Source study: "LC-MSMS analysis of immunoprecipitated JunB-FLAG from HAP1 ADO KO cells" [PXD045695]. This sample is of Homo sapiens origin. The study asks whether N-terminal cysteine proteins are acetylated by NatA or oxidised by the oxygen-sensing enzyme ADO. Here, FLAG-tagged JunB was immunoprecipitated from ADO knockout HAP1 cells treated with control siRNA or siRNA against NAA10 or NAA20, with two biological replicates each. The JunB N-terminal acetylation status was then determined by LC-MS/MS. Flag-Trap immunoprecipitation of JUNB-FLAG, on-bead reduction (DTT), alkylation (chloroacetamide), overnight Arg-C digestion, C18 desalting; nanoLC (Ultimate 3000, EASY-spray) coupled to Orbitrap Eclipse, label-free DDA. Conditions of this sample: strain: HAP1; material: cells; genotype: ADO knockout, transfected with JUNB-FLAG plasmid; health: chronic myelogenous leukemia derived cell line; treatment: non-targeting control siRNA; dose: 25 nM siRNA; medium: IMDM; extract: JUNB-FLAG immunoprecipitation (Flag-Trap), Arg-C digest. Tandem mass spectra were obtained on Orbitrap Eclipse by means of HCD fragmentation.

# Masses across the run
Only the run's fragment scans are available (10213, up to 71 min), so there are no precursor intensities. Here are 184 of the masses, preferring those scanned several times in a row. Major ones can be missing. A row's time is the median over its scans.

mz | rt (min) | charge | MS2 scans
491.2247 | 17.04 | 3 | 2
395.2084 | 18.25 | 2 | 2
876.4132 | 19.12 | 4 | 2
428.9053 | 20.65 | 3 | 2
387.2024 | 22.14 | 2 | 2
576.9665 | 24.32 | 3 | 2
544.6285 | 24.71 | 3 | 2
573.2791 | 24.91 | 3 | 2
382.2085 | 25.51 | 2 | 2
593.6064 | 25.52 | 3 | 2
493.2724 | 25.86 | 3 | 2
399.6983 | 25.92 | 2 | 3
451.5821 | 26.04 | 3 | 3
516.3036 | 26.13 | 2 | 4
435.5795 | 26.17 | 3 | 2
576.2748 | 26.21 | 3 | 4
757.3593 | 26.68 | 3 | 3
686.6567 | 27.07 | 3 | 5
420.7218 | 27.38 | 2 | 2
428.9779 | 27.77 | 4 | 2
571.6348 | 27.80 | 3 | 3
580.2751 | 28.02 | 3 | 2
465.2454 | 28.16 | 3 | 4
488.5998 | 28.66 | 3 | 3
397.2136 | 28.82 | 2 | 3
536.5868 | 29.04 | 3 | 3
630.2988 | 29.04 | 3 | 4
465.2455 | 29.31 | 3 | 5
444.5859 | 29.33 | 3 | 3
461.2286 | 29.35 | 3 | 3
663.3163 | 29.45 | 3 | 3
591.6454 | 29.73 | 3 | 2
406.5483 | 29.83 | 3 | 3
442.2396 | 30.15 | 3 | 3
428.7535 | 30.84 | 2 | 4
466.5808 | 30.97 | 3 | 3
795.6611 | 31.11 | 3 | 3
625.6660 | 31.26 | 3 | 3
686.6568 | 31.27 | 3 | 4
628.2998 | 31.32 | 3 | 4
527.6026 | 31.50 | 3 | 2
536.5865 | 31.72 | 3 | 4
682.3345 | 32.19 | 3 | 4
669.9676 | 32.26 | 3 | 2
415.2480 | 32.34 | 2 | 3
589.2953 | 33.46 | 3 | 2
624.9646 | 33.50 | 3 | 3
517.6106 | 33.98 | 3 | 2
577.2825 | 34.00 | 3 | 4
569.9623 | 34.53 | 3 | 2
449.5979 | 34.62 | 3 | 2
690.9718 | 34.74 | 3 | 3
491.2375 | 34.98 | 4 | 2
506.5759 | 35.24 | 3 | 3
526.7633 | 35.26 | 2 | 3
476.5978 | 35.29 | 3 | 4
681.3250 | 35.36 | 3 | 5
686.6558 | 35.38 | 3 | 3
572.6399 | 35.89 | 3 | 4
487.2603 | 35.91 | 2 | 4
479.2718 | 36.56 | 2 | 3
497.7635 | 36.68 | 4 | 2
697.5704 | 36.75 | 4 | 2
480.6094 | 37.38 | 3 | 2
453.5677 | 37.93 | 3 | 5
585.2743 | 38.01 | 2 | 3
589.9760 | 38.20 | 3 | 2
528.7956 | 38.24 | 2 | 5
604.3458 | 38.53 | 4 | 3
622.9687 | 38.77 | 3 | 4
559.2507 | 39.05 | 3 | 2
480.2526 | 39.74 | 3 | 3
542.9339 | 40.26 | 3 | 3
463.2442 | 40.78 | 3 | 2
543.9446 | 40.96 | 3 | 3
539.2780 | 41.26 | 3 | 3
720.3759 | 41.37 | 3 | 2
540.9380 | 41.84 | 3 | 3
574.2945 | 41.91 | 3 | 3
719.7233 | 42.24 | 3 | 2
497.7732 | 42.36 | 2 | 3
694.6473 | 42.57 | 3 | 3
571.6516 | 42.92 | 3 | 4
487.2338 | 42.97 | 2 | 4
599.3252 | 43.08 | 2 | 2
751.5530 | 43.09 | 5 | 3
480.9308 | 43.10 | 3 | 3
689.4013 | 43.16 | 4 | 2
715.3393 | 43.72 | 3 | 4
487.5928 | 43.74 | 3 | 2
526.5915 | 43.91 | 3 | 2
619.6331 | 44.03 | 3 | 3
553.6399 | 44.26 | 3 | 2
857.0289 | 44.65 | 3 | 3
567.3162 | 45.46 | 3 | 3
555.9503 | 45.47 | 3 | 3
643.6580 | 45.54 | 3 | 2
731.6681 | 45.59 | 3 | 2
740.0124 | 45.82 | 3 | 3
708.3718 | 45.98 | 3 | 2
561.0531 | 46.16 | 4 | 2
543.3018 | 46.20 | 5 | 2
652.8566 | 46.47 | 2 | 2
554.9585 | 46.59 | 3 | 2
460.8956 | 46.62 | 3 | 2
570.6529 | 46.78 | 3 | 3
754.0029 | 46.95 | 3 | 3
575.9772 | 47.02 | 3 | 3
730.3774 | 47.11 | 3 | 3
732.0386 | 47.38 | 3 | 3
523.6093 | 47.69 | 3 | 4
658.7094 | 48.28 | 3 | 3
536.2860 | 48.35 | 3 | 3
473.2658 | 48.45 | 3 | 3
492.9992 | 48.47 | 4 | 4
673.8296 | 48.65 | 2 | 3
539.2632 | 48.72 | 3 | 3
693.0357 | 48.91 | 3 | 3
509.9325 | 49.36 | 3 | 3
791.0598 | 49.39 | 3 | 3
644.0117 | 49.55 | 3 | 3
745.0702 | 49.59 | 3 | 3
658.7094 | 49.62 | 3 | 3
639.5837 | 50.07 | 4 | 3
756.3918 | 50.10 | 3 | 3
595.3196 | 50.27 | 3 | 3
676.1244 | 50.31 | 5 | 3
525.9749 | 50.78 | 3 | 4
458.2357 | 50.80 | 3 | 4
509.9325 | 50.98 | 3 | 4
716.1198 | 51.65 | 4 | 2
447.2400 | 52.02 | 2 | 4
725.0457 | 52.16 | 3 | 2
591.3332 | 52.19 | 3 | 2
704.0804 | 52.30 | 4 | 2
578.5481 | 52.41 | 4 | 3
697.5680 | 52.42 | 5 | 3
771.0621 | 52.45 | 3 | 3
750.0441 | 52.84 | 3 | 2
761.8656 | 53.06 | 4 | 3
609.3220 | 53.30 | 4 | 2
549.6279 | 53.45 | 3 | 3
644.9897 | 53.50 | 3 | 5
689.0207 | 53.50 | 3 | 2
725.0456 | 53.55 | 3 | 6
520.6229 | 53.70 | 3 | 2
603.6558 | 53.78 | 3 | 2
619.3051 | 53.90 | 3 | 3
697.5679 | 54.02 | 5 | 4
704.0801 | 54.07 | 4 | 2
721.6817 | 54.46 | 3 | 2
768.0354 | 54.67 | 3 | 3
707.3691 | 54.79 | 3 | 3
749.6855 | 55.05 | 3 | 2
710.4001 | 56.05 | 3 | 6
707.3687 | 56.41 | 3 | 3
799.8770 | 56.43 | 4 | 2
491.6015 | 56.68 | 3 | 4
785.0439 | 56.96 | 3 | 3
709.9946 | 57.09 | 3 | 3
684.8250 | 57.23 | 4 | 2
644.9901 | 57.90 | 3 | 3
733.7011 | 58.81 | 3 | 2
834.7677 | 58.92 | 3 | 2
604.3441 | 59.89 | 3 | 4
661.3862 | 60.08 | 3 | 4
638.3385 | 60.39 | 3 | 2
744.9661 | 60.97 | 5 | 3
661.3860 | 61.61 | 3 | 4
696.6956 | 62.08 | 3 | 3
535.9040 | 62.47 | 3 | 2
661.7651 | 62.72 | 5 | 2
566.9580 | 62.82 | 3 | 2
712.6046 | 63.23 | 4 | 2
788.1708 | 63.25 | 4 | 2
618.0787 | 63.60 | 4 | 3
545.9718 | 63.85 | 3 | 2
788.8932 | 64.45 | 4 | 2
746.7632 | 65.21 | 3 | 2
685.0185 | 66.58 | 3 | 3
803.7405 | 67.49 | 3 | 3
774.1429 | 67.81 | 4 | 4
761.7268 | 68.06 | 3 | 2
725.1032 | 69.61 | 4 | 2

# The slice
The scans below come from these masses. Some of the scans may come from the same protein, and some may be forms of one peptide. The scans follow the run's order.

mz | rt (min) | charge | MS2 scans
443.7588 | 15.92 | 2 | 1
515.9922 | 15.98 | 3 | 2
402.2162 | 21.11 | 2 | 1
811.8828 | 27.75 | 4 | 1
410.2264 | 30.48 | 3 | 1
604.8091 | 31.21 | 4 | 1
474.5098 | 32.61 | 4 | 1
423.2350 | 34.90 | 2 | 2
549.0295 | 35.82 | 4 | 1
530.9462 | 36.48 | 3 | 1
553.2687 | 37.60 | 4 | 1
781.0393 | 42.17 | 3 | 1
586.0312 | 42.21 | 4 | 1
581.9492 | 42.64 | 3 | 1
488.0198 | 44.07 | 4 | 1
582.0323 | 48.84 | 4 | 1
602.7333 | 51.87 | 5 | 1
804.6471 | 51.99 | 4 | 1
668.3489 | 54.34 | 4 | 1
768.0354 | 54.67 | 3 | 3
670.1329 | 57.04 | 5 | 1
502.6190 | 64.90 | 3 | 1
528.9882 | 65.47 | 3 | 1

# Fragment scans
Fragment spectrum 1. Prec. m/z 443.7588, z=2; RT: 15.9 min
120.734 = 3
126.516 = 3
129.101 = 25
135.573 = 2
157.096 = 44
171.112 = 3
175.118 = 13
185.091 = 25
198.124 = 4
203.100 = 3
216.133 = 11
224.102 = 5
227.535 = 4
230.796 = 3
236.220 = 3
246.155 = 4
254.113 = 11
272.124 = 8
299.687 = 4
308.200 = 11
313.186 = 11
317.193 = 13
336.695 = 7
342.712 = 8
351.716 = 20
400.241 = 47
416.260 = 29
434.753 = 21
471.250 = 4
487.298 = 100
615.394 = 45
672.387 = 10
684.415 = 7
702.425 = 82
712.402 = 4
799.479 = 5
Explained peaks:
| m/z | ion |
|---|---|
| 157.10 | a2 |
| 171.11 | AV internal |
| 175.12 | y1 |
| 185.09 | b2 |
| 198.12 | SK-H2O internal |
| 216.13 | SK internal |
| 246.16 | y2 |
| 254.11 | b3-H2O |
| 272.12 | b3 |
| 299.69 | y6-NH3^2 |
| 308.20 | y6^2 |
| 313.19 | PSK internal |
| 317.19 | y3 |
| 342.71 | y7-H2O^2 |
| 351.72 | y7^2 |
| 400.24 | y8^2 |
| 416.26 | y4 |
| 434.75 | precursor-H2O^2 |
| 487.30 | y5 |
| 615.39 | y6 |
| 684.42 | y7-H2O |
| 702.43 | y7 |
| 712.40 | b8 |
| 799.48 | y8 |
Candidate: SPSKAVAAR
ID confidence: high

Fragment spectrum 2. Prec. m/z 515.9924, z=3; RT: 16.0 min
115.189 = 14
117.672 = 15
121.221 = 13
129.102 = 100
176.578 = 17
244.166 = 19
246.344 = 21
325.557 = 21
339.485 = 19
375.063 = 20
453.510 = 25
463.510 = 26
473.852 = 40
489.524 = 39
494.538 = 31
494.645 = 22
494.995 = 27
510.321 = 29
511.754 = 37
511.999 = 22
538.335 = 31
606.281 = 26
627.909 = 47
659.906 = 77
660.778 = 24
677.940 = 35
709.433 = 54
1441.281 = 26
Explained peaks: none
Candidate: unidentified

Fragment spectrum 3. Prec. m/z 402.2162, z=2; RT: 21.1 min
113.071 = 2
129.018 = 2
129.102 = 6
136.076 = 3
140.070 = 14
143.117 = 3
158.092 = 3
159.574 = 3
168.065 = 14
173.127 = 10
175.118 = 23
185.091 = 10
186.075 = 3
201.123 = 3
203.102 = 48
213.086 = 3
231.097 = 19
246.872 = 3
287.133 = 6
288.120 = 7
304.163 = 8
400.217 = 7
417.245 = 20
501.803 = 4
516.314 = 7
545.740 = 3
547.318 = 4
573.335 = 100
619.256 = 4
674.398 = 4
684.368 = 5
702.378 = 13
Explained peaks:
| m/z | ion |
|---|---|
| 158.09 | y1-NH3 |
| 175.12 | y1 |
| 203.10 | a2 |
| 213.09 | b2-H2O |
| 231.10 | b2 |
| 287.13 | y2-NH3 |
| 288.12 | b3 |
| 304.16 | y2 |
| 400.22 | y3-NH3 |
| 417.25 | y3 |
| 516.31 | y4 |
| 573.34 | y5 |
| 684.37 | y6-H2O |
| 702.38 | y6 |
Candidate: TEGVLER
ID confidence: high

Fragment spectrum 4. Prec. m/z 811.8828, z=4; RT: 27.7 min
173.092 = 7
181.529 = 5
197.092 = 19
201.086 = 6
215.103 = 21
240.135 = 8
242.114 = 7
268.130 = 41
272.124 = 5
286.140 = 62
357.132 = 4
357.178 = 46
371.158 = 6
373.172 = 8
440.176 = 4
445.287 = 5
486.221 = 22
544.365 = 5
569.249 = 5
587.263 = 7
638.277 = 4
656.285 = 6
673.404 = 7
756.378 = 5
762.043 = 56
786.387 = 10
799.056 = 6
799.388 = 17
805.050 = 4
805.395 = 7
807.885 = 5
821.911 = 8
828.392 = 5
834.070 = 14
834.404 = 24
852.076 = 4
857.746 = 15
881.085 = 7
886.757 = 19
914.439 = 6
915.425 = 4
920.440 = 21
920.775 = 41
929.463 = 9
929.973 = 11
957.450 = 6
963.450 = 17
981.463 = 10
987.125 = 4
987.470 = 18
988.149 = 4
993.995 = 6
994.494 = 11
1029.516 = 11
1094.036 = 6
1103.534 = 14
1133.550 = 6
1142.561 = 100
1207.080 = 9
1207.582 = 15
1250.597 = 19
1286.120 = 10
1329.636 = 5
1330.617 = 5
Explained peaks:
| m/z | ion |
|---|---|
| 173.09 | TA internal |
| 197.09 | b2-H2O |
| 201.09 | AE internal |
| 215.10 | b2 |
| 268.13 | b3-H2O |
| 272.12 | AAE internal |
| 286.14 | b3 |
| 357.18 | b4 |
| 373.17 | TAAE internal |
| 445.29 | y4 |
| 486.22 | b5 |
| 544.37 | y5 |
| 569.25 | b6-H2O |
| 587.26 | b6 |
| 656.29 | b7-H2O |
| 673.40 | y6 |
| 762.04 | y22^3 |
| 786.39 | y15^2 |
| 805.05 | y23^3 |
| 821.91 | y16^2 |
| 834.07 | y24^3 |
| 834.40 | y24^3 iso1 |
| 857.75 | y25^3 |
| 886.76 | y26^3 |
| 920.44 | y27^3 |
| 920.78 | y27^3 iso1 |
| 929.46 | y18^2 |
| 929.97 | y18^2 iso1 |
| 963.45 | y28^3 |
| 987.13 | y29^3 |
| 994.00 | y19^2 |
| 994.49 | y19^2 iso1 |
| 1029.52 | y20^2 |
| 1094.04 | y21^2 |
| 1103.53 | y10 |
| 1133.55 | y22-H2O^2 |
| 1142.56 | y22^2 |
| 1207.08 | y23^2 |
| 1207.58 | y23^2 iso1 |
| 1250.60 | y24^2 |
| 1286.12 | y25^2 |
| 1329.64 | y26^2 |
Candidate: (ac)-ATAAETSASEPEAESKAGPKADGEEDEVKAAR
ID confidence: high

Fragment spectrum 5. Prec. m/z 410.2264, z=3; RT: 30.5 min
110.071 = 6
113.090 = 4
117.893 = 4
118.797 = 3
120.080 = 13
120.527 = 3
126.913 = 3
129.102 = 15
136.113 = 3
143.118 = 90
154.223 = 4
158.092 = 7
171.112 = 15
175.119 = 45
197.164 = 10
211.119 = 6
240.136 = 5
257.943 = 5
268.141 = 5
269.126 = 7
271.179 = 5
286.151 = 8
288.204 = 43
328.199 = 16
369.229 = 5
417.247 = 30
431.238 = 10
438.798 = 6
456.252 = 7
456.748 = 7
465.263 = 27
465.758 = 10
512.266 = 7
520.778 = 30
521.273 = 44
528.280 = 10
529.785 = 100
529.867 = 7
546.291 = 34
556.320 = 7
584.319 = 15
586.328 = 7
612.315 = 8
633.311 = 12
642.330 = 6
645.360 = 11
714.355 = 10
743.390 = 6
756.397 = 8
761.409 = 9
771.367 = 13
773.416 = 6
Explained peaks:
| m/z | ion |
|---|---|
| 143.12 | a2 |
| 158.09 | y1-NH3 |
| 171.11 | b2 |
| 175.12 | y1 |
| 268.14 | ER-H2O internal |
| 271.18 | y2-NH3 |
| 286.15 | ER internal |
| 288.20 | y2 |
| 417.25 | y3 |
| 456.25 | b4 |
| 456.75 | y7-NH3^2 |
| 465.26 | y7^2 |
| 520.78 | y8-H2O^2 |
| 521.27 | y8-NH3^2 |
| 528.28 | y4-H2O |
| 529.79 | y8^2 |
| 546.29 | y4 |
| 556.32 | a5 |
| 584.32 | b5 |
| 586.33 | y9^2 |
| 645.36 | y5 |
| 756.40 | y6-NH3 |
| 773.42 | y6 |
Candidate: GLERQVEELR
ID confidence: high

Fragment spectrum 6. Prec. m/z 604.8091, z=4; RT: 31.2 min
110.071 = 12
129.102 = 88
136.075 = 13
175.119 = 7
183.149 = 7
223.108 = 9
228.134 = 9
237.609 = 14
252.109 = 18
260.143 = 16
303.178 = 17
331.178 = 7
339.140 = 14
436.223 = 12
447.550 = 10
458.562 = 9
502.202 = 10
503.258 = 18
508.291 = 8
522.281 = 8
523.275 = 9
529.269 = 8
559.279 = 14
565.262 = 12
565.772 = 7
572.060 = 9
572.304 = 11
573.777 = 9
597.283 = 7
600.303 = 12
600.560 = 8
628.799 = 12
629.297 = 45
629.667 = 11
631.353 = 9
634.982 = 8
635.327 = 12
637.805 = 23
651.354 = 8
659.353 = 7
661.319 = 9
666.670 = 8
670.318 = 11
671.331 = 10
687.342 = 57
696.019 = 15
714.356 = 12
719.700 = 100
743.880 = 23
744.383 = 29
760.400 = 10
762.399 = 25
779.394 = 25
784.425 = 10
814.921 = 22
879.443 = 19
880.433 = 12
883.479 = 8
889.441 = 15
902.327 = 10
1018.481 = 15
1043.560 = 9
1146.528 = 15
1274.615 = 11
Explained peaks:
| m/z | ion |
|---|---|
| 175.12 | y1 |
| 228.13 | VQ internal |
| 260.14 | b2 |
| 303.18 | y2 |
| 331.18 | b3 |
| 436.22 | y7-H2O^2 |
| 458.56 | y11^3 |
| 503.26 | y4 |
| 522.28 | b10^2 |
| 565.26 | y9-NH3^2 |
| 573.78 | y9^2 |
| 600.30 | precursor-H2O^4 |
| 600.56 | precursor-NH3^4 |
| 628.80 | y10-H2O^2 |
| 629.30 | y10-NH3^2 |
| 631.35 | y5 |
| 637.81 | y10^2 |
| 659.35 | b6 |
| 687.34 | y11^2 |
| 696.02 | y18^3 |
| 719.70 | y19^3 |
| 743.88 | y12^2 |
| 744.38 | y12^2 iso1 |
| 760.40 | y6 |
| 762.40 | y20^3 |
| 779.39 | y13^2 |
| 814.92 | y14^2 |
| 879.44 | y15^2 |
| 889.44 | y7 |
| 1018.48 | y8 |
| 1043.56 | b10 |
| 1146.53 | y9 |
| 1274.62 | y10 |
Candidate: MKAAEKEAALVQQEEEKAEQR
ID confidence: high

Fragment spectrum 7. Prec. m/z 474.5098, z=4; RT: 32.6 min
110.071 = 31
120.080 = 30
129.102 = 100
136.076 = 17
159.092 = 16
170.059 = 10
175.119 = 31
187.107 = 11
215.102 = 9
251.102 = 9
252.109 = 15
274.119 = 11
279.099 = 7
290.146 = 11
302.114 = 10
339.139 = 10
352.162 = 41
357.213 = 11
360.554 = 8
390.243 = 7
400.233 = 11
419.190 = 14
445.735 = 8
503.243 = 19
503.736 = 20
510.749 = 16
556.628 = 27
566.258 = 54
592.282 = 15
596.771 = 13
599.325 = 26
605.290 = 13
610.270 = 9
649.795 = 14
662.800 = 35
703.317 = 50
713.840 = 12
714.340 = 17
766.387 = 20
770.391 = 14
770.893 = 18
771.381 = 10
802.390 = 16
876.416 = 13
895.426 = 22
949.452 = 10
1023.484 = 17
Explained peaks:
| m/z | ion |
|---|---|
| 110.07 | immonium H |
| 120.08 | immonium F |
| 136.08 | immonium Y |
| 175.12 | y1 |
| 251.10 | DY-CO internal |
| 279.10 | DY internal |
| 290.15 | y2 |
| 352.16 | y5^2 |
| 357.21 | LKD internal |
| 419.19 | y3 |
| 510.75 | y8^2 |
| 556.63 | y13^3 |
| 566.26 | y4 |
| 592.28 | y9^2 |
| 599.33 | y14^3 |
| 649.80 | y10^2 |
| 703.32 | y5 |
| 713.84 | y11^2 |
| 714.34 | y11^2 iso1 |
| 770.39 | y12^2 |
| 770.89 | y12^2 iso1 |
| 802.39 | y6 |
| 949.45 | y7 |
Candidate: VKKLKDYAFVHFEDR
ID confidence: high

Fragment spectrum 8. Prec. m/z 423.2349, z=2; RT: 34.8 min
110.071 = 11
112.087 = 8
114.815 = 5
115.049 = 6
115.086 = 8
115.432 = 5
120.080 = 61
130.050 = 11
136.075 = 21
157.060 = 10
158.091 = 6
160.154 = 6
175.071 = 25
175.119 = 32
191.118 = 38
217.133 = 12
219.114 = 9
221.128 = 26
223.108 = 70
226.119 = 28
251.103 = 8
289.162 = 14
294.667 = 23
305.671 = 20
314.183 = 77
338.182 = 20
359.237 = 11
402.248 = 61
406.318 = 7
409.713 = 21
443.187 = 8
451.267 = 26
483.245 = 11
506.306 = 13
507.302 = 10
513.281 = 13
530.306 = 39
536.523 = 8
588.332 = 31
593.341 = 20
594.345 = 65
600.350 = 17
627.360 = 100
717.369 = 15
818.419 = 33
Explained peaks:
| m/z | ion |
|---|---|
| 112.09 | immonium R-NH3 |
| 115.05 | GG internal |
| 120.08 | immonium F |
| 158.09 | y1-NH3 |
| 175.12 | y1 |
| 191.12 | a2 |
| 219.11 | b2 |
| 226.12 | PQ internal |
| 289.16 | y3 |
| 305.67 | y6-NH3^2 |
| 314.18 | y6^2 |
| 402.25 | y4 |
| 513.28 | y5-NH3 |
| 530.31 | y5 |
| 627.36 | y6 |
Candidate: AFPQLGGR
ID confidence: high

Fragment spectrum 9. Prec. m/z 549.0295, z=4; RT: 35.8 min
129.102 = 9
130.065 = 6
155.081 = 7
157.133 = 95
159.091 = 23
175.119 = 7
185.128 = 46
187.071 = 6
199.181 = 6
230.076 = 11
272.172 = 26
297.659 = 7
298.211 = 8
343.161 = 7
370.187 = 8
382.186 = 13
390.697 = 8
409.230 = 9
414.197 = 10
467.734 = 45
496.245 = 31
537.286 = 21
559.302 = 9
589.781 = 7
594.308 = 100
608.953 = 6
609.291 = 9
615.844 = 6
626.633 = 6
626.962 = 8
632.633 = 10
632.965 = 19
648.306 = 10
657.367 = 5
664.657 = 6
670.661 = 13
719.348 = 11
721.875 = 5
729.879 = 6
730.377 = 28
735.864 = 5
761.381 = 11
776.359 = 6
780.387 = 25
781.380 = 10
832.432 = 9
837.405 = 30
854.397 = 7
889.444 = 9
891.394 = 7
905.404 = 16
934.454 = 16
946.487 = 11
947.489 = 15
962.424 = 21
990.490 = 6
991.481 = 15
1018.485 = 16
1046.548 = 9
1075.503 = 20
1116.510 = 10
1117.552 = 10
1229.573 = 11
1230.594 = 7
Explained peaks:
| m/z | ion |
|---|---|
| 155.08 | GP internal |
| 157.13 | a2 |
| 159.09 | immonium W |
| 175.12 | y1 |
| 185.13 | b2 |
| 187.07 | GE internal |
| 272.17 | y2 |
| 297.66 | y6^2 |
| 298.21 | b3 |
| 382.19 | y7-NH3^2 |
| 390.70 | y7^2 |
| 409.23 | y3 |
| 467.73 | y9^2 |
| 496.25 | y10^2 |
| 537.29 | y5 |
| 594.31 | y6 |
| 608.95 | y18^3 |
| 609.29 | y18^3 iso1 |
| 632.63 | y19^3 |
| 632.97 | y19^3 iso1 |
| 780.39 | y7 |
| 837.41 | y8 |
| 934.45 | y9 |
| 991.48 | y10 |
Candidate: ALIAARYGEAGEGPGWGGAHPR
ID confidence: high

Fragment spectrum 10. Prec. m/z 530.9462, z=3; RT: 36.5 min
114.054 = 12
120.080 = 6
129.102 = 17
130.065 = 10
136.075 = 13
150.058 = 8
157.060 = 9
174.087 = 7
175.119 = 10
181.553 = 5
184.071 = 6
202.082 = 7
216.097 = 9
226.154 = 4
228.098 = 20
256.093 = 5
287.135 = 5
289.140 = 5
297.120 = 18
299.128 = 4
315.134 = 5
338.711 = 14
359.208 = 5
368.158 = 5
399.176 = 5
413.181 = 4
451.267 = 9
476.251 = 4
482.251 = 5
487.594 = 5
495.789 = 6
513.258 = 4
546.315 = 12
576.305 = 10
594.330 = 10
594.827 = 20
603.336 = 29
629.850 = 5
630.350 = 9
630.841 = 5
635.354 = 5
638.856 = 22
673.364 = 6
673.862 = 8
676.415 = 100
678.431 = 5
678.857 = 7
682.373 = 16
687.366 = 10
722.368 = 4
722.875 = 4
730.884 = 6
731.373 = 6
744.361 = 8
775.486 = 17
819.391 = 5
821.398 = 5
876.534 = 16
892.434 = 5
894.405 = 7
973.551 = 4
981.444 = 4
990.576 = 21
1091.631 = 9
Explained peaks:
| m/z | ion |
|---|---|
| 114.05 | b1 |
| 136.08 | immonium Y |
| 174.09 | NS-CO internal |
| 175.12 | y1 |
| 184.07 | NS-H2O internal |
| 202.08 | NS internal |
| 216.10 | NT internal |
| 226.15 | PK internal |
| 228.10 | b2 |
| 287.14 | a3 |
| 297.12 | b3-H2O |
| 315.13 | b3 |
| 338.71 | y5^2 |
| 368.16 | b4-H2O |
| 451.27 | y3 |
| 495.79 | y8^2 |
| 546.32 | y9^2 |
| 594.33 | y10-H2O^2 |
| 594.83 | y10-NH3^2 |
| 603.34 | y10^2 |
| 629.85 | y11-H2O^2 |
| 630.35 | y11-NH3^2 |
| 638.86 | y11^2 |
| 673.36 | y12-H2O^2 |
| 673.86 | y12-NH3^2 |
| 676.42 | y5 |
| 682.37 | y12^2 |
| 730.88 | y13-NH3^2 |
| 775.49 | y6 |
| 876.53 | y7 |
| 973.55 | y8-NH3 |
| 990.58 | y8 |
| 1091.63 | y9 |
Candidate: (ac)-ANSANTNTVPKLYR
ID confidence: high

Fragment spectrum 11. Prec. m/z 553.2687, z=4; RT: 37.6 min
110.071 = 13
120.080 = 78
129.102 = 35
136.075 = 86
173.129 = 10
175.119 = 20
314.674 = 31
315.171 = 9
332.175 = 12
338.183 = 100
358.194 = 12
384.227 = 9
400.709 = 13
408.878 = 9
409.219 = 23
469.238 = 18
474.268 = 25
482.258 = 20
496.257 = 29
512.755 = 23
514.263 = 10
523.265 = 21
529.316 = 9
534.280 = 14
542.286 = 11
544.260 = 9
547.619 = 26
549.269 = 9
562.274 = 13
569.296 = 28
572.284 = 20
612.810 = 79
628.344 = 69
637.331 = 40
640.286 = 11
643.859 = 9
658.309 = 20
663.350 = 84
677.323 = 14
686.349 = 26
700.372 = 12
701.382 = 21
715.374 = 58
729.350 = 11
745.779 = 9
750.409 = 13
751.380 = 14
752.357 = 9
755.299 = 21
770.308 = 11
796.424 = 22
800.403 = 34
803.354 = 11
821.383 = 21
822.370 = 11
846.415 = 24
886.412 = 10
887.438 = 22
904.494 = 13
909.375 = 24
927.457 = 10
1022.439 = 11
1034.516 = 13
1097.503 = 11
Explained peaks:
| m/z | ion |
|---|---|
| 110.07 | immonium H |
| 120.08 | immonium F |
| 136.08 | immonium Y |
| 175.12 | y1 |
| 332.18 | y5^2 |
| 338.18 | y2 |
| 400.71 | y6^2 |
| 408.88 | y10^3 |
| 469.24 | y7^2 |
| 512.76 | y8^2 |
| 549.27 | y4-NH3 |
| 569.30 | y9^2 |
| 612.81 | y10^2 |
| 658.31 | b6-H2O |
| 663.35 | y5 |
| 686.35 | y11^2 |
| 800.40 | y6 |
| 821.38 | b7-H2O |
Candidate: ETKTSEYFSLSHHPLDYR
ID confidence: high

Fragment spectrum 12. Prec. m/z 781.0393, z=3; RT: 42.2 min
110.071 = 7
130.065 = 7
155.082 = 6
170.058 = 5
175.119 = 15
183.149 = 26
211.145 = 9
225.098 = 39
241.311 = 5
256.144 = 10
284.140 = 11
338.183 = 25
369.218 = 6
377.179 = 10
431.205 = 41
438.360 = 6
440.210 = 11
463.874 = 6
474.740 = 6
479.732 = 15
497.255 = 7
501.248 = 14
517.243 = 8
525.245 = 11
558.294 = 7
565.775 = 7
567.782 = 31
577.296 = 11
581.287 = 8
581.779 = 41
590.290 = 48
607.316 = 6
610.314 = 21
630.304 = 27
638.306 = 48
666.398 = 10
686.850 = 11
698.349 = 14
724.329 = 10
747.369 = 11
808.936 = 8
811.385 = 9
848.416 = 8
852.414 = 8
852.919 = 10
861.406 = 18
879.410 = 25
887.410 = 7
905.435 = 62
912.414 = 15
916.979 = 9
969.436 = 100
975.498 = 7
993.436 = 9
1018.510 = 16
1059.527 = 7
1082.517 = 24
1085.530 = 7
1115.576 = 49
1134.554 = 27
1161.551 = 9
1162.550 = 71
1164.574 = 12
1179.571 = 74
Explained peaks:
| m/z | ion |
|---|---|
| 110.07 | immonium H |
| 155.08 | PG internal |
| 175.12 | y1 |
| 183.15 | PI-CO internal |
| 211.15 | PI internal |
| 225.10 | b2 |
| 256.14 | PW-CO internal |
| 284.14 | PW internal |
| 338.18 | b3 |
| 377.18 | y3 |
| 431.21 | b8-H2O^2 |
| 440.21 | b8^2 |
| 479.73 | b9-H2O^2 |
| 501.25 | b4 |
| 525.25 | PGSPW internal |
| 558.29 | y11-CH4SO^2 |
| 577.30 | y5 |
| 581.29 | y11-H2O^2 |
| 581.78 | b10^2 |
| 590.29 | y11^2 |
| 610.31 | a5 |
| 630.30 | b11^2 |
| 638.31 | b5 |
| 686.85 | b12^2 |
| 724.33 | y6 |
| 747.37 | y7-CH4SO |
| 848.42 | y8-CH4SO |
| 852.41 | y16^2 |
| 852.92 | y16^2 iso1 |
| 861.41 | b8-H2O |
| 879.41 | b8 |
| 905.44 | y9-CH4SO |
| 912.41 | y8 |
| 969.44 | y9 |
| 1082.52 | y10 |
| 1115.58 | y11-CH4SO |
| 1134.55 | a10 |
| 1161.55 | y11-H2O |
| 1162.55 | b10 |
| 1179.57 | y11 |
Candidate: SHLYHPGSPWPIGTSM(ox)SLSDR
ID confidence: high

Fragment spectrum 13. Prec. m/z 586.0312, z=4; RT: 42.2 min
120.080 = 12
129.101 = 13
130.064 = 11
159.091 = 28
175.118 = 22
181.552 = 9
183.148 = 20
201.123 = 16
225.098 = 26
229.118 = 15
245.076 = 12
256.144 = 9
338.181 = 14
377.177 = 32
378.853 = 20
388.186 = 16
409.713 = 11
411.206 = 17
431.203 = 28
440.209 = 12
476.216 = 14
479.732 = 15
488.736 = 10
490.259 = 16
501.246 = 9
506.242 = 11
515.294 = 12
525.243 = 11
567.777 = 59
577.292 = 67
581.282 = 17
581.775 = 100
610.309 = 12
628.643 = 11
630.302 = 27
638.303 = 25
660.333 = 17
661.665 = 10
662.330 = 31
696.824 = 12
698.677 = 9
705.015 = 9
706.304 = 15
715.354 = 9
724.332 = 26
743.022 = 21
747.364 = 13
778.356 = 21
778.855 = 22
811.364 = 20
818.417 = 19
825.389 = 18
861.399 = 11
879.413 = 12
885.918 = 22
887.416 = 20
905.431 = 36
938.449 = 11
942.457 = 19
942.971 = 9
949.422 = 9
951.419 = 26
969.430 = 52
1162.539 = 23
The same neutral mass as scan 12, in a different charge state and at about the same time. The peaks in common include that scan's b10, b10^2, b11^2, y1, y3, y5, y6 and y9.
Explained peaks:
| m/z | ion |
|---|---|
| 159.09 | immonium W |
| 175.12 | y1 |
| 201.12 | SL internal |
| 225.10 | b2 |
| 338.18 | b3 |
| 377.18 | y3 |
| 388.19 | b10^3 |
| 431.20 | b8-H2O^2 |
| 440.21 | b8^2 |
| 476.22 | y9-H2O^2 |
| 479.73 | b9-H2O^2 |
| 488.74 | b9^2 |
| 490.26 | y4 |
| 501.25 | b4 |
| 525.24 | PGSPW internal |
| 577.29 | y5 |
| 581.28 | y11-H2O^2 |
| 581.78 | b10^2 |
| 610.31 | a5 |
| 630.30 | b11^2 |
| 638.30 | b5 |
| 660.33 | y6-CH4SO |
| 715.35 | b13^2 |
| 724.33 | y6 |
| 747.36 | y7-CH4SO |
| 811.36 | y7 |
| 861.40 | b8-H2O |
| 879.41 | b8 |
| 905.43 | y9-CH4SO |
| 951.42 | y9-H2O |
| 969.43 | y9 |
| 1162.54 | b10 |
Candidate: SHLYHPGSPWPIGTSM(ox)SLSDR
ID confidence: high

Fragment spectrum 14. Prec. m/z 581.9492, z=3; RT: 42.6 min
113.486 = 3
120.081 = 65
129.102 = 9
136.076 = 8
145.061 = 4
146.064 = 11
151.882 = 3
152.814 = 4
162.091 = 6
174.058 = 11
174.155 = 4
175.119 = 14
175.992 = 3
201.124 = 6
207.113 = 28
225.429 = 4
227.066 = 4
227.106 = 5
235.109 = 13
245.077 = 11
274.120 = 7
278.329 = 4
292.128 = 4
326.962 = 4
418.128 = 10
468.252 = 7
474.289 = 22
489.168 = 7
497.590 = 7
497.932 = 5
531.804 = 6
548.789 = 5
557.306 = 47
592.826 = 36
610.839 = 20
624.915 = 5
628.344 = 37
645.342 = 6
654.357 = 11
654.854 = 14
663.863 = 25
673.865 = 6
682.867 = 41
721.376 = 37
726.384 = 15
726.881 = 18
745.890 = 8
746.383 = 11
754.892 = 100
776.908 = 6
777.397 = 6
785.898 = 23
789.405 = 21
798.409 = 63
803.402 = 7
Explained peaks:
| m/z | ion |
|---|---|
| 146.06 | a1 |
| 174.06 | b1 |
| 175.12 | y1 |
| 418.13 | b3 |
| 489.17 | b4 |
| 548.79 | y10-NH3^2 |
| 557.31 | y10^2 |
| 592.83 | y11^2 |
| 628.34 | y12^2 |
| 654.85 | y13-H2O^2 |
| 663.86 | y13^2 |
| 721.38 | y14^2 |
| 785.90 | y15^2 |
Candidate: (ac)-MEDAAAPGRTEGVLER
ID confidence: fairly high

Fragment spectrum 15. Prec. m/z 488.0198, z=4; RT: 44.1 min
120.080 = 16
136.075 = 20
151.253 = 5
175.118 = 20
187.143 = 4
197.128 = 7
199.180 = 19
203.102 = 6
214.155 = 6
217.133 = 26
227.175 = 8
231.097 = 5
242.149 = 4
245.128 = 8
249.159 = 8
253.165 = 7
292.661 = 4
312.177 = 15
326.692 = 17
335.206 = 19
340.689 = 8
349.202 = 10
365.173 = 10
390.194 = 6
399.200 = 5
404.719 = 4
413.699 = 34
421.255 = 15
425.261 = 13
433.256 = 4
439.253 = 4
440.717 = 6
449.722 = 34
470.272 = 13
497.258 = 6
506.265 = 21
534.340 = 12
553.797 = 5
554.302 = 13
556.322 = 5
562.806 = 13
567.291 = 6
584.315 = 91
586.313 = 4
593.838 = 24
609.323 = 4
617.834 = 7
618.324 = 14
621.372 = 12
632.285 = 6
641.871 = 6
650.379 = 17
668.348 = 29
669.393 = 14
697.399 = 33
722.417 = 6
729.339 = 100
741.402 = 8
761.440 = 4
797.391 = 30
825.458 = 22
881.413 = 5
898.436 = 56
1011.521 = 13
Explained peaks:
| m/z | ion |
|---|---|
| 175.12 | y1 |
| 199.18 | LL-CO internal |
| 203.10 | TE-CO internal |
| 214.16 | LQ-CO internal |
| 227.18 | LL internal |
| 231.10 | TE internal |
| 242.15 | LQ internal |
| 253.17 | b2-NH3 |
| 292.66 | b5^2 |
| 312.18 | y2 |
| 340.69 | b6-NH3^2 |
| 349.20 | b6^2 |
| 390.19 | y6-H2O^2 |
| 399.20 | y6^2 |
| 404.72 | b7-NH3^2 |
| 425.26 | y3 |
| 440.72 | y7-H2O^2 |
| 449.72 | y7^2 |
| 470.27 | b4 |
| 497.26 | y8-H2O^2 |
| 506.27 | y8^2 |
| 553.80 | y9-H2O^2 |
| 554.30 | y4 |
| 556.32 | a5 |
| 562.81 | y9^2 |
| 567.29 | b5-NH3 |
| 584.32 | b5 |
| 617.83 | y10-H2O^2 |
| 618.32 | y10-NH3^2 |
| 668.35 | y5 |
| 697.40 | b6 |
| 797.39 | y6 |
| 825.46 | b7 |
| 881.41 | y7-NH3 |
| 898.44 | y7 |
| 1011.52 | y8 |
Candidate: LRAENLQLLTENELHR
ID confidence: high

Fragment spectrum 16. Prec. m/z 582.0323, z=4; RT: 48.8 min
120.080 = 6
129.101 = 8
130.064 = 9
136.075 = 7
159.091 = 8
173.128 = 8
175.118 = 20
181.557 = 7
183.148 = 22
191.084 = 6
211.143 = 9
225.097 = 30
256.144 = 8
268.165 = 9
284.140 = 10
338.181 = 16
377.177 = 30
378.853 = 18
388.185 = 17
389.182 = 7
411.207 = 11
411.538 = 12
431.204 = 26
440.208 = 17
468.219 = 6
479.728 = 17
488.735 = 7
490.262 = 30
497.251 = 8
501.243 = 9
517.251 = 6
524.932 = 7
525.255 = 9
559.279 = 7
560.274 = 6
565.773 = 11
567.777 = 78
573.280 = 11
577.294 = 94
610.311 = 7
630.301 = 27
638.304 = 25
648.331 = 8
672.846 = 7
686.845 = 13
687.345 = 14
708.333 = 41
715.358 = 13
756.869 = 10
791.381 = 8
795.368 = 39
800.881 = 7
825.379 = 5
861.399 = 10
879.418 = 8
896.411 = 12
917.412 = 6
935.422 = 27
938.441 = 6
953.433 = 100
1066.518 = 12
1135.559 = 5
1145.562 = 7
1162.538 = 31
Against scan 13, this peptide measures about 16.00 Da lighter. Recurring here: scan 13's b10, b10^3, b11^2, b13^2, y1, y3, y4 and y5. Shifted by that mass: scan 13's y6 to 708.33, y7 to 795.37, y9 to 953.43.
Explained peaks:
| m/z | ion |
|---|---|
| 136.08 | immonium Y |
| 159.09 | immonium W |
| 175.12 | y1 |
| 183.15 | PI-CO internal |
| 211.14 | PI internal |
| 225.10 | b2 |
| 256.14 | PW-CO internal |
| 268.17 | PIG internal |
| 284.14 | PW internal |
| 338.18 | b3 |
| 377.18 | y3 |
| 388.19 | b10^3 |
| 389.18 | y7-H2O^2 |
| 431.20 | b8-H2O^2 |
| 440.21 | b8^2 |
| 468.22 | y9-H2O^2 |
| 479.73 | b9-H2O^2 |
| 488.74 | b9^2 |
| 490.26 | y4 |
| 501.24 | b4 |
| 559.28 | y5-H2O |
| 560.27 | y20^4 |
| 573.28 | y11-H2O^2 |
| 577.29 | y5 |
| 610.31 | a5 |
| 630.30 | b11^2 |
| 638.30 | b5 |
| 686.85 | b12^2 |
| 687.35 | b12^2 iso1 |
| 708.33 | y6 |
| 715.36 | b13^2 |
| 756.87 | b14-H2O^2 |
| 795.37 | y7 |
| 861.40 | b8-H2O |
| 896.41 | y8 |
| 935.42 | y9-H2O |
| 953.43 | y9 |
| 1066.52 | y10 |
| 1145.56 | y11-H2O |
| 1162.54 | b10 |
Candidate: SHLYHPGSPWPIGTSMSLSDR
ID confidence: high

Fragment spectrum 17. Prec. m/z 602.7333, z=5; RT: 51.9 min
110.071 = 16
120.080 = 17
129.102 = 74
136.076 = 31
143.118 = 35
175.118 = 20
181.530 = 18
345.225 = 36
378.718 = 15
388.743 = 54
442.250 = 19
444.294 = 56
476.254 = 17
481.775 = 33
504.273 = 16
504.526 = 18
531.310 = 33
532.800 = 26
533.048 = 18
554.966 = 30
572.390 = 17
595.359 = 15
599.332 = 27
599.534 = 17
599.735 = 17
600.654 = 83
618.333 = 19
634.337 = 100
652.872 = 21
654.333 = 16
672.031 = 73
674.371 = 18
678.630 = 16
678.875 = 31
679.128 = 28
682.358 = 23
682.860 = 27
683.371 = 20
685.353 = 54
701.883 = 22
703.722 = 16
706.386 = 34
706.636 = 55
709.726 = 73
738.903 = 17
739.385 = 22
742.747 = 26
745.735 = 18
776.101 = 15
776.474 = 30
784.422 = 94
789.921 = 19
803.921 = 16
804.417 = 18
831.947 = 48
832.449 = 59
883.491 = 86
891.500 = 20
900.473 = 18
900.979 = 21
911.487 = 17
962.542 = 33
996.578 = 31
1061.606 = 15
Explained peaks:
| m/z | ion |
|---|---|
| 110.07 | immonium H |
| 120.08 | immonium F |
| 143.12 | a2 |
| 175.12 | y1 |
| 345.23 | y3 |
| 388.74 | y7^2 |
| 442.25 | b8^2 |
| 444.29 | y4 |
| 481.78 | y9^2 |
| 531.31 | y10^2 |
| 554.97 | y16^3 |
| 572.39 | y5 |
| 595.36 | y11^2 |
| 599.33 | precursor-NH3^5 |
| 599.53 | precursor-NH3^5 iso1 |
| 599.74 | precursor-NH3^5 iso2 |
| 600.65 | y17^3 |
| 634.34 | y18^3 |
| 652.87 | y12^2 |
| 672.03 | y19^3 |
| 683.37 | b19^3 |
| 685.35 | b6 |
| 709.73 | y20^3 |
| 742.75 | y21^3 |
| 776.47 | y7 |
| 784.42 | b7 |
| 803.92 | b15^2 |
| 804.42 | b15^2 iso1 |
| 831.95 | y16^2 |
| 832.45 | y16^2 iso1 |
| 883.49 | b8 |
| 891.50 | y8 |
| 900.47 | y17^2 |
| 900.98 | y17^2 iso1 |
| 962.54 | y9 |
| 996.58 | b9 |
| 1061.61 | y10 |
Candidate: GLQKEEVVLLTHGDSVDKVADGFKVVAR
ID confidence: high

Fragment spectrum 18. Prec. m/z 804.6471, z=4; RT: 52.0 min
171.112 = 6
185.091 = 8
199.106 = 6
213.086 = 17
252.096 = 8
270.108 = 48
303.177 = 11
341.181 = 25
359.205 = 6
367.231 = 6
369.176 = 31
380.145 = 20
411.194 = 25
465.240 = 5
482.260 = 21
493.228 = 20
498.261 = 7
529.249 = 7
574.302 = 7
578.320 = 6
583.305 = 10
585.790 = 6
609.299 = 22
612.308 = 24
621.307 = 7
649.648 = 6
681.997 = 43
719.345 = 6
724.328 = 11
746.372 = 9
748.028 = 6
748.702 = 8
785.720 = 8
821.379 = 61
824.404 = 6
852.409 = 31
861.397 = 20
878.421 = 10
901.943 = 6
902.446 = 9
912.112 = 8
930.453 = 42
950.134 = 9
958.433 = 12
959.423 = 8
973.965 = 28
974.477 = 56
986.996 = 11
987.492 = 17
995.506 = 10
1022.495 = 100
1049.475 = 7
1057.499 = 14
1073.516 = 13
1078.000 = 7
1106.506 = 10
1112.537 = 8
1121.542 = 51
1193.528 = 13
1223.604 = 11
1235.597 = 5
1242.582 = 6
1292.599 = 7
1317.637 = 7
Explained peaks:
| m/z | ion |
|---|---|
| 171.11 | PT-CO internal |
| 185.09 | a2 |
| 199.11 | PT internal |
| 213.09 | b2 |
| 252.10 | b3-H2O |
| 270.11 | b3 |
| 341.18 | a4 |
| 359.21 | y3 |
| 367.23 | PGVI internal |
| 369.18 | b4 |
| 380.15 | TYD internal |
| 411.19 | y7^2 |
| 482.26 | b5 |
| 493.23 | ITYD internal |
| 583.31 | b6 |
| 609.30 | y5 |
| 649.65 | y18^3 |
| 682.00 | y19^3 |
| 724.33 | y6 |
| 746.37 | b7 |
| 748.03 | y21^3 |
| 785.72 | y22^3 |
| 821.38 | y7 |
| 861.40 | b8 |
| 878.42 | y24^3 |
| 912.11 | y25^3 |
| 973.97 | y18^2 |
| 974.48 | b9 |
| 1022.50 | y19^2 |
| 1049.48 | y9 |
| 1106.51 | y10 |
| 1112.54 | y21-H2O^2 |
| 1121.54 | y21^2 |
| 1193.53 | y11 |
| 1235.60 | y23^2 |
| 1292.60 | y12 |
Candidate: DPGVITYDLPTPPGEKKDVSGPMPDSYSPR
ID confidence: high

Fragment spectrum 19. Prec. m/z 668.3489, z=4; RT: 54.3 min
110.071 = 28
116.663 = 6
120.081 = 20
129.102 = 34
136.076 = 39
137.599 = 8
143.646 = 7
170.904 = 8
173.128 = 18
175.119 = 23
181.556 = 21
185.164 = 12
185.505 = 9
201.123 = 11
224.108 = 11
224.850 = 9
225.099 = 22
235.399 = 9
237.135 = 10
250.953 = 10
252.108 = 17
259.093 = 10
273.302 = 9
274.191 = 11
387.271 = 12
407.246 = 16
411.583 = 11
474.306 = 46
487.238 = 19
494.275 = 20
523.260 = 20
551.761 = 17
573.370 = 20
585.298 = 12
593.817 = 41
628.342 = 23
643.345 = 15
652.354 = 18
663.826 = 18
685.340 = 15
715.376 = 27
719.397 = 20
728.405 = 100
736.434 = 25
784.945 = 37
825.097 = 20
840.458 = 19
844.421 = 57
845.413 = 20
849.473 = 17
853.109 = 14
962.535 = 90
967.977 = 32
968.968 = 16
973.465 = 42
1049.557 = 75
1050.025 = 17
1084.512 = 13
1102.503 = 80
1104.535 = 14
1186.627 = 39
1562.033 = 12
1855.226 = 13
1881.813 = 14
Explained peaks:
| m/z | ion |
|---|---|
| 110.07 | immonium H |
| 136.08 | immonium Y |
| 137.60 | y2^2 |
| 173.13 | a2 |
| 175.12 | y1 |
| 201.12 | b2 |
| 225.10 | HS internal |
| 237.14 | VH internal |
| 259.09 | EE internal |
| 274.19 | y2 |
| 387.27 | y3 |
| 474.31 | y4 |
| 487.24 | b9^2 |
| 551.76 | b10^2 |
| 573.37 | y5 |
| 585.30 | y10-NH3^2 |
| 593.82 | y10^2 |
| 628.34 | b6 |
| 643.35 | y11^2 |
| 715.38 | b7 |
| 719.40 | y6-NH3 |
| 728.41 | y13^2 |
| 736.43 | y6 |
| 784.95 | y14^2 |
| 840.46 | y15-H2O^2 |
| 844.42 | b8 |
| 849.47 | y15^2 |
| 853.11 | y23^3 |
| 962.54 | y8 |
| 967.98 | b18^2 |
| 973.47 | b9 |
| 1049.56 | y9 |
| 1084.51 | b10-H2O |
| 1102.50 | b10 |
| 1186.63 | y10 |
Candidate: LSAREASEEELGLVHSPEYVSLVR
ID confidence: high

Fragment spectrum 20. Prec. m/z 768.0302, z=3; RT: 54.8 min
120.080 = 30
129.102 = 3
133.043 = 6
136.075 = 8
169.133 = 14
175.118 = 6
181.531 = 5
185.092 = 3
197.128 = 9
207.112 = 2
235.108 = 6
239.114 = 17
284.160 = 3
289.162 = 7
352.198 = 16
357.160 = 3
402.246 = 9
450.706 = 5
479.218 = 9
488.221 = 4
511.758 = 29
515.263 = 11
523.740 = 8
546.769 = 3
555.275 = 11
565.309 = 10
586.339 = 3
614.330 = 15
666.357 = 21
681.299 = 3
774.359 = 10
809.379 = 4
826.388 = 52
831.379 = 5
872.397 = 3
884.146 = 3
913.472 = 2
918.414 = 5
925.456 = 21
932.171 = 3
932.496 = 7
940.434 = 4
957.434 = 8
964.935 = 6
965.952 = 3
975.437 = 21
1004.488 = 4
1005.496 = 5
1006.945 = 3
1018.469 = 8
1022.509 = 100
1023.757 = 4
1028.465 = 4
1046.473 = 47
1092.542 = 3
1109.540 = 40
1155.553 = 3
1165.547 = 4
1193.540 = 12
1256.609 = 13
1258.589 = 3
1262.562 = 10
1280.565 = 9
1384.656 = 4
Explained peaks:
| m/z | ion |
|---|---|
| 120.08 | immonium F |
| 133.04 | immonium C(cam) |
| 136.08 | immonium Y |
| 169.13 | PV-CO internal |
| 175.12 | y1 |
| 185.09 | SP internal |
| 197.13 | PV internal |
| 207.11 | FS-CO internal |
| 235.11 | FS internal |
| 239.11 | b2 |
| 284.16 | SPV internal |
| 289.16 | y2 |
| 352.20 | b3 |
| 357.16 | PVC(cam) internal |
| 402.25 | y3 |
| 450.71 | b8-H2O^2 |
| 479.22 | b9-H2O^2 |
| 488.22 | b9^2 |
| 511.76 | y8^2 |
| 515.26 | b4 |
| 523.74 | b10^2 |
| 555.28 | y9^2 |
| 565.31 | y4 |
| 586.34 | a5 |
| 614.33 | b5 |
| 666.36 | y5 |
| 774.36 | b6 |
| 826.39 | y6 |
| 831.38 | b7 |
| 918.41 | b8 |
| 925.46 | y7 |
| 975.44 | b9 |
| 1022.51 | y8 |
| 1028.47 | b10-H2O |
| 1046.47 | b10 |
| 1109.54 | y9 |
| 1165.55 | a11 |
| 1193.54 | b11 |
| 1256.61 | y10 |
| 1262.56 | b12-H2O |
| 1280.57 | b12 |
| 1384.66 | y12 |
Candidate: THLYVC(cam)GSGAFSPVC(cam)TYLNR
ID confidence: high

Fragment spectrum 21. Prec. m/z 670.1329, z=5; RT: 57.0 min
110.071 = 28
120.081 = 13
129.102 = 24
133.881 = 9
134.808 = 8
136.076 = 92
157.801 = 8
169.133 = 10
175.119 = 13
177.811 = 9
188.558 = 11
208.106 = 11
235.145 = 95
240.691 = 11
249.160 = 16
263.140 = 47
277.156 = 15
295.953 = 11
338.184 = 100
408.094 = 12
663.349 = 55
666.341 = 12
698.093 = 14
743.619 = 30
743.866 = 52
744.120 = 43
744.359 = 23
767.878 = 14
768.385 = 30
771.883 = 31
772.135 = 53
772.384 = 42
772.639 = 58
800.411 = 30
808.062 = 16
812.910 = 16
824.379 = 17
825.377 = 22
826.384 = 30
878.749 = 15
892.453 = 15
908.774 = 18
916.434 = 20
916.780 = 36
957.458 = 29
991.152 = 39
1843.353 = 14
Relative to scan 11, the neutral mass is about 1136.58 Da heavier. Shared peaks include scan 11's y1, y2, y5 and y6.
Explained peaks:
| m/z | ion |
|---|---|
| 110.07 | immonium H |
| 120.08 | immonium F |
| 136.08 | immonium Y |
| 175.12 | y1 |
| 235.15 | a2 |
| 249.16 | YL-CO internal |
| 263.14 | b2 |
| 277.16 | YL internal |
| 338.18 | y2 |
| 663.35 | y5 |
| 767.88 | y12^2 |
| 800.41 | y6 |
| 957.46 | y23^3 |
| 991.15 | y24^3 |
Candidate: VYLTFDELRETKTSEYFSLSHHPLDYR
ID confidence: fairly high

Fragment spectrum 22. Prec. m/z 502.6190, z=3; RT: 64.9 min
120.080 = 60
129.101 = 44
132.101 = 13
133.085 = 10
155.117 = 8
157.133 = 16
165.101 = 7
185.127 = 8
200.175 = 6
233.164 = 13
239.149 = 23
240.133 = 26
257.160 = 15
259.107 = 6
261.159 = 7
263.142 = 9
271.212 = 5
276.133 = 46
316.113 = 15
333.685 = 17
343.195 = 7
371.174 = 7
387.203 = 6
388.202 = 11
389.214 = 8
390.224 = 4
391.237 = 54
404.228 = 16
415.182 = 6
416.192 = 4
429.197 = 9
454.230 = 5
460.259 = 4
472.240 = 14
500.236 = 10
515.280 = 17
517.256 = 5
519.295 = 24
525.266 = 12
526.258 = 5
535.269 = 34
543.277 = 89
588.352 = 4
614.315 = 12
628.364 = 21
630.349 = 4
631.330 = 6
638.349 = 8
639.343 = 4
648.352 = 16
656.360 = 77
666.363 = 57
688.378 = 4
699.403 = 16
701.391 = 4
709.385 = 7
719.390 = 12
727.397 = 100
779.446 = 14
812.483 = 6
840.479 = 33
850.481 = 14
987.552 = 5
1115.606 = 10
Explained peaks:
| m/z | ion |
|---|---|
| 120.08 | immonium F |
| 132.10 | y1 |
| 157.13 | AI-CO internal |
| 185.13 | AI internal |
| 200.18 | a2 |
| 233.16 | LF-CO internal |
| 257.16 | QK internal |
| 261.16 | LF internal |
| 263.14 | y2 |
| 276.13 | FQ internal |
| 316.11 | DEA internal |
| 333.69 | y5^2 |
| 343.20 | b3 |
| 388.20 | QKM internal |
| 389.21 | LFQ internal |
| 390.22 | y6^2 |
| 391.24 | y3 |
| 404.23 | FQK internal |
| 415.18 | VDEA internal |
| 429.20 | DEAI internal |
| 454.23 | b4-H2O |
| 472.24 | b4 |
| 515.28 | a5 |
| 519.30 | y4 |
| 525.27 | b5-H2O |
| 535.27 | FQKM internal |
| 543.28 | b5 |
| 628.36 | a6 |
| 631.33 | y11-NH3^2 |
| 638.35 | b6-H2O |
| 656.36 | b6 |
| 666.36 | y5 |
| 699.40 | a7 |
| 709.39 | b7-H2O |
| 727.40 | b7 |
| 779.45 | y6 |
| 812.48 | a8 |
| 840.48 | b8 |
| 850.48 | y7 |
| 987.55 | b9 |
| 1115.61 | b10 |
Candidate: KVDEAIALFQKML
ID confidence: high

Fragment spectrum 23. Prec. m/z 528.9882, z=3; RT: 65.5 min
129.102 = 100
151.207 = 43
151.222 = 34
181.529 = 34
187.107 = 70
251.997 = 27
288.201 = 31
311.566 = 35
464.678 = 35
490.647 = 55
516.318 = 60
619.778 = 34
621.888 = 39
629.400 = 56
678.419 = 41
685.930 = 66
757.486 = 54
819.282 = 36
Explained peaks:
| m/z | ion |
|---|---|
| 187.11 | a2 |
| 288.20 | y2 |
| 490.65 | y12^3 |
| 516.32 | y4 |
| 621.89 | y10^2 |
| 629.40 | y5 |
| 685.93 | y11^2 |
| 757.49 | y6 |
Candidate: DVKQMLLKLVELR
ID confidence: high

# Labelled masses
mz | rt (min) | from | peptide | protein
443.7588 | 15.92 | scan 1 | SPSKAVAAR | SEC61B
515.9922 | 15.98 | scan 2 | unassigned | -
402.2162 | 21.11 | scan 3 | TEGVLER | C1orf50
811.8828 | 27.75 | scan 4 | (ac)-ATAAETSASEPEAESKAGPKADGEEDEVKAAR | SART3
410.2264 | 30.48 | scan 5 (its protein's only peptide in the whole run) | GLERQVEELR | TMEM109 (rests on one peptide)
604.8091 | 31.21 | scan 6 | MKAAEKEAALVQQEEEKAEQR | SART3
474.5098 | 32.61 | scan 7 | VKKLKDYAFVHFEDR | HNRNPR
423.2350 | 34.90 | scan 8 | AFPQLGGR | HEXIM1
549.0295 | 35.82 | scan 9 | ALIAARYGEAGEGPGWGGAHPR | VARS1
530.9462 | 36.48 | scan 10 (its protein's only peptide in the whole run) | (ac)-ANSANTNTVPKLYR | GTF2A1 (rests on one peptide)
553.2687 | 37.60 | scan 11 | ETKTSEYFSLSHHPLDYR | SEMA3C
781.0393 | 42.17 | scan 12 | SHLYHPGSPWPIGTSM(ox)SLSDR | NEO1
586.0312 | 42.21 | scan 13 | SHLYHPGSPWPIGTSM(ox)SLSDR | NEO1
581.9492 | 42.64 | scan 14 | (ac)-MEDAAAPGRTEGVLER | C1orf50
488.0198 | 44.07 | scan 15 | LRAENLQLLTENELHR | HEXIM1
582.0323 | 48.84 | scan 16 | SHLYHPGSPWPIGTSMSLSDR | NEO1
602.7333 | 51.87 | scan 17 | GLQKEEVVLLTHGDSVDKVADGFKVVAR | GMPS
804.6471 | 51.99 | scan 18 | DPGVITYDLPTPPGEKKDVSGPMPDSYSPR | VARS1
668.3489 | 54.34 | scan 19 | LSAREASEEELGLVHSPEYVSLVR | HDAC10
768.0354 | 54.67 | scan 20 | THLYVC(cam)GSGAFSPVC(cam)TYLNR | SEMA3C
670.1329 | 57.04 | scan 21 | VYLTFDELRETKTSEYFSLSHHPLDYR | SEMA3C
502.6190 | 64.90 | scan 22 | KVDEAIALFQKML | VARS1
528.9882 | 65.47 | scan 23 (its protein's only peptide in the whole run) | DVKQMLLKLVELR | PAIP1 (rests on one peptide)

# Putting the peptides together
- Scans 3 and 14: 2 peptides of Uncharacterized protein C1orf50 (C1orf50, Q9BV19). These scans cover residues 1-16 of its 199 residues.
- Scans 4 and 6: 2 peptides of Spliceosome associated factor 3, U4/U6 recycling protein (SART3, Q15020). These scans cover residues 2-33 and 581-601 of its 963 residues.
- Scans 8 and 15: 2 peptides of Protein HEXIM1 (HEXIM1, O94992). These scans cover residues 51-58 and 332-347 of its 359 residues.
- Scans 9, 18 and 22: 3 peptides of Valine--tRNA ligase (VARS1, P26640). These scans cover residues 18-39, 274-303 and 1252-1264 of its 1264 residues.
- Scans 11, 20 and 21: 3 peptides of Semaphorin-3C (SEMA3C, Q99985). These scans cover residues 29-55 and 125-144 of its 751 residues.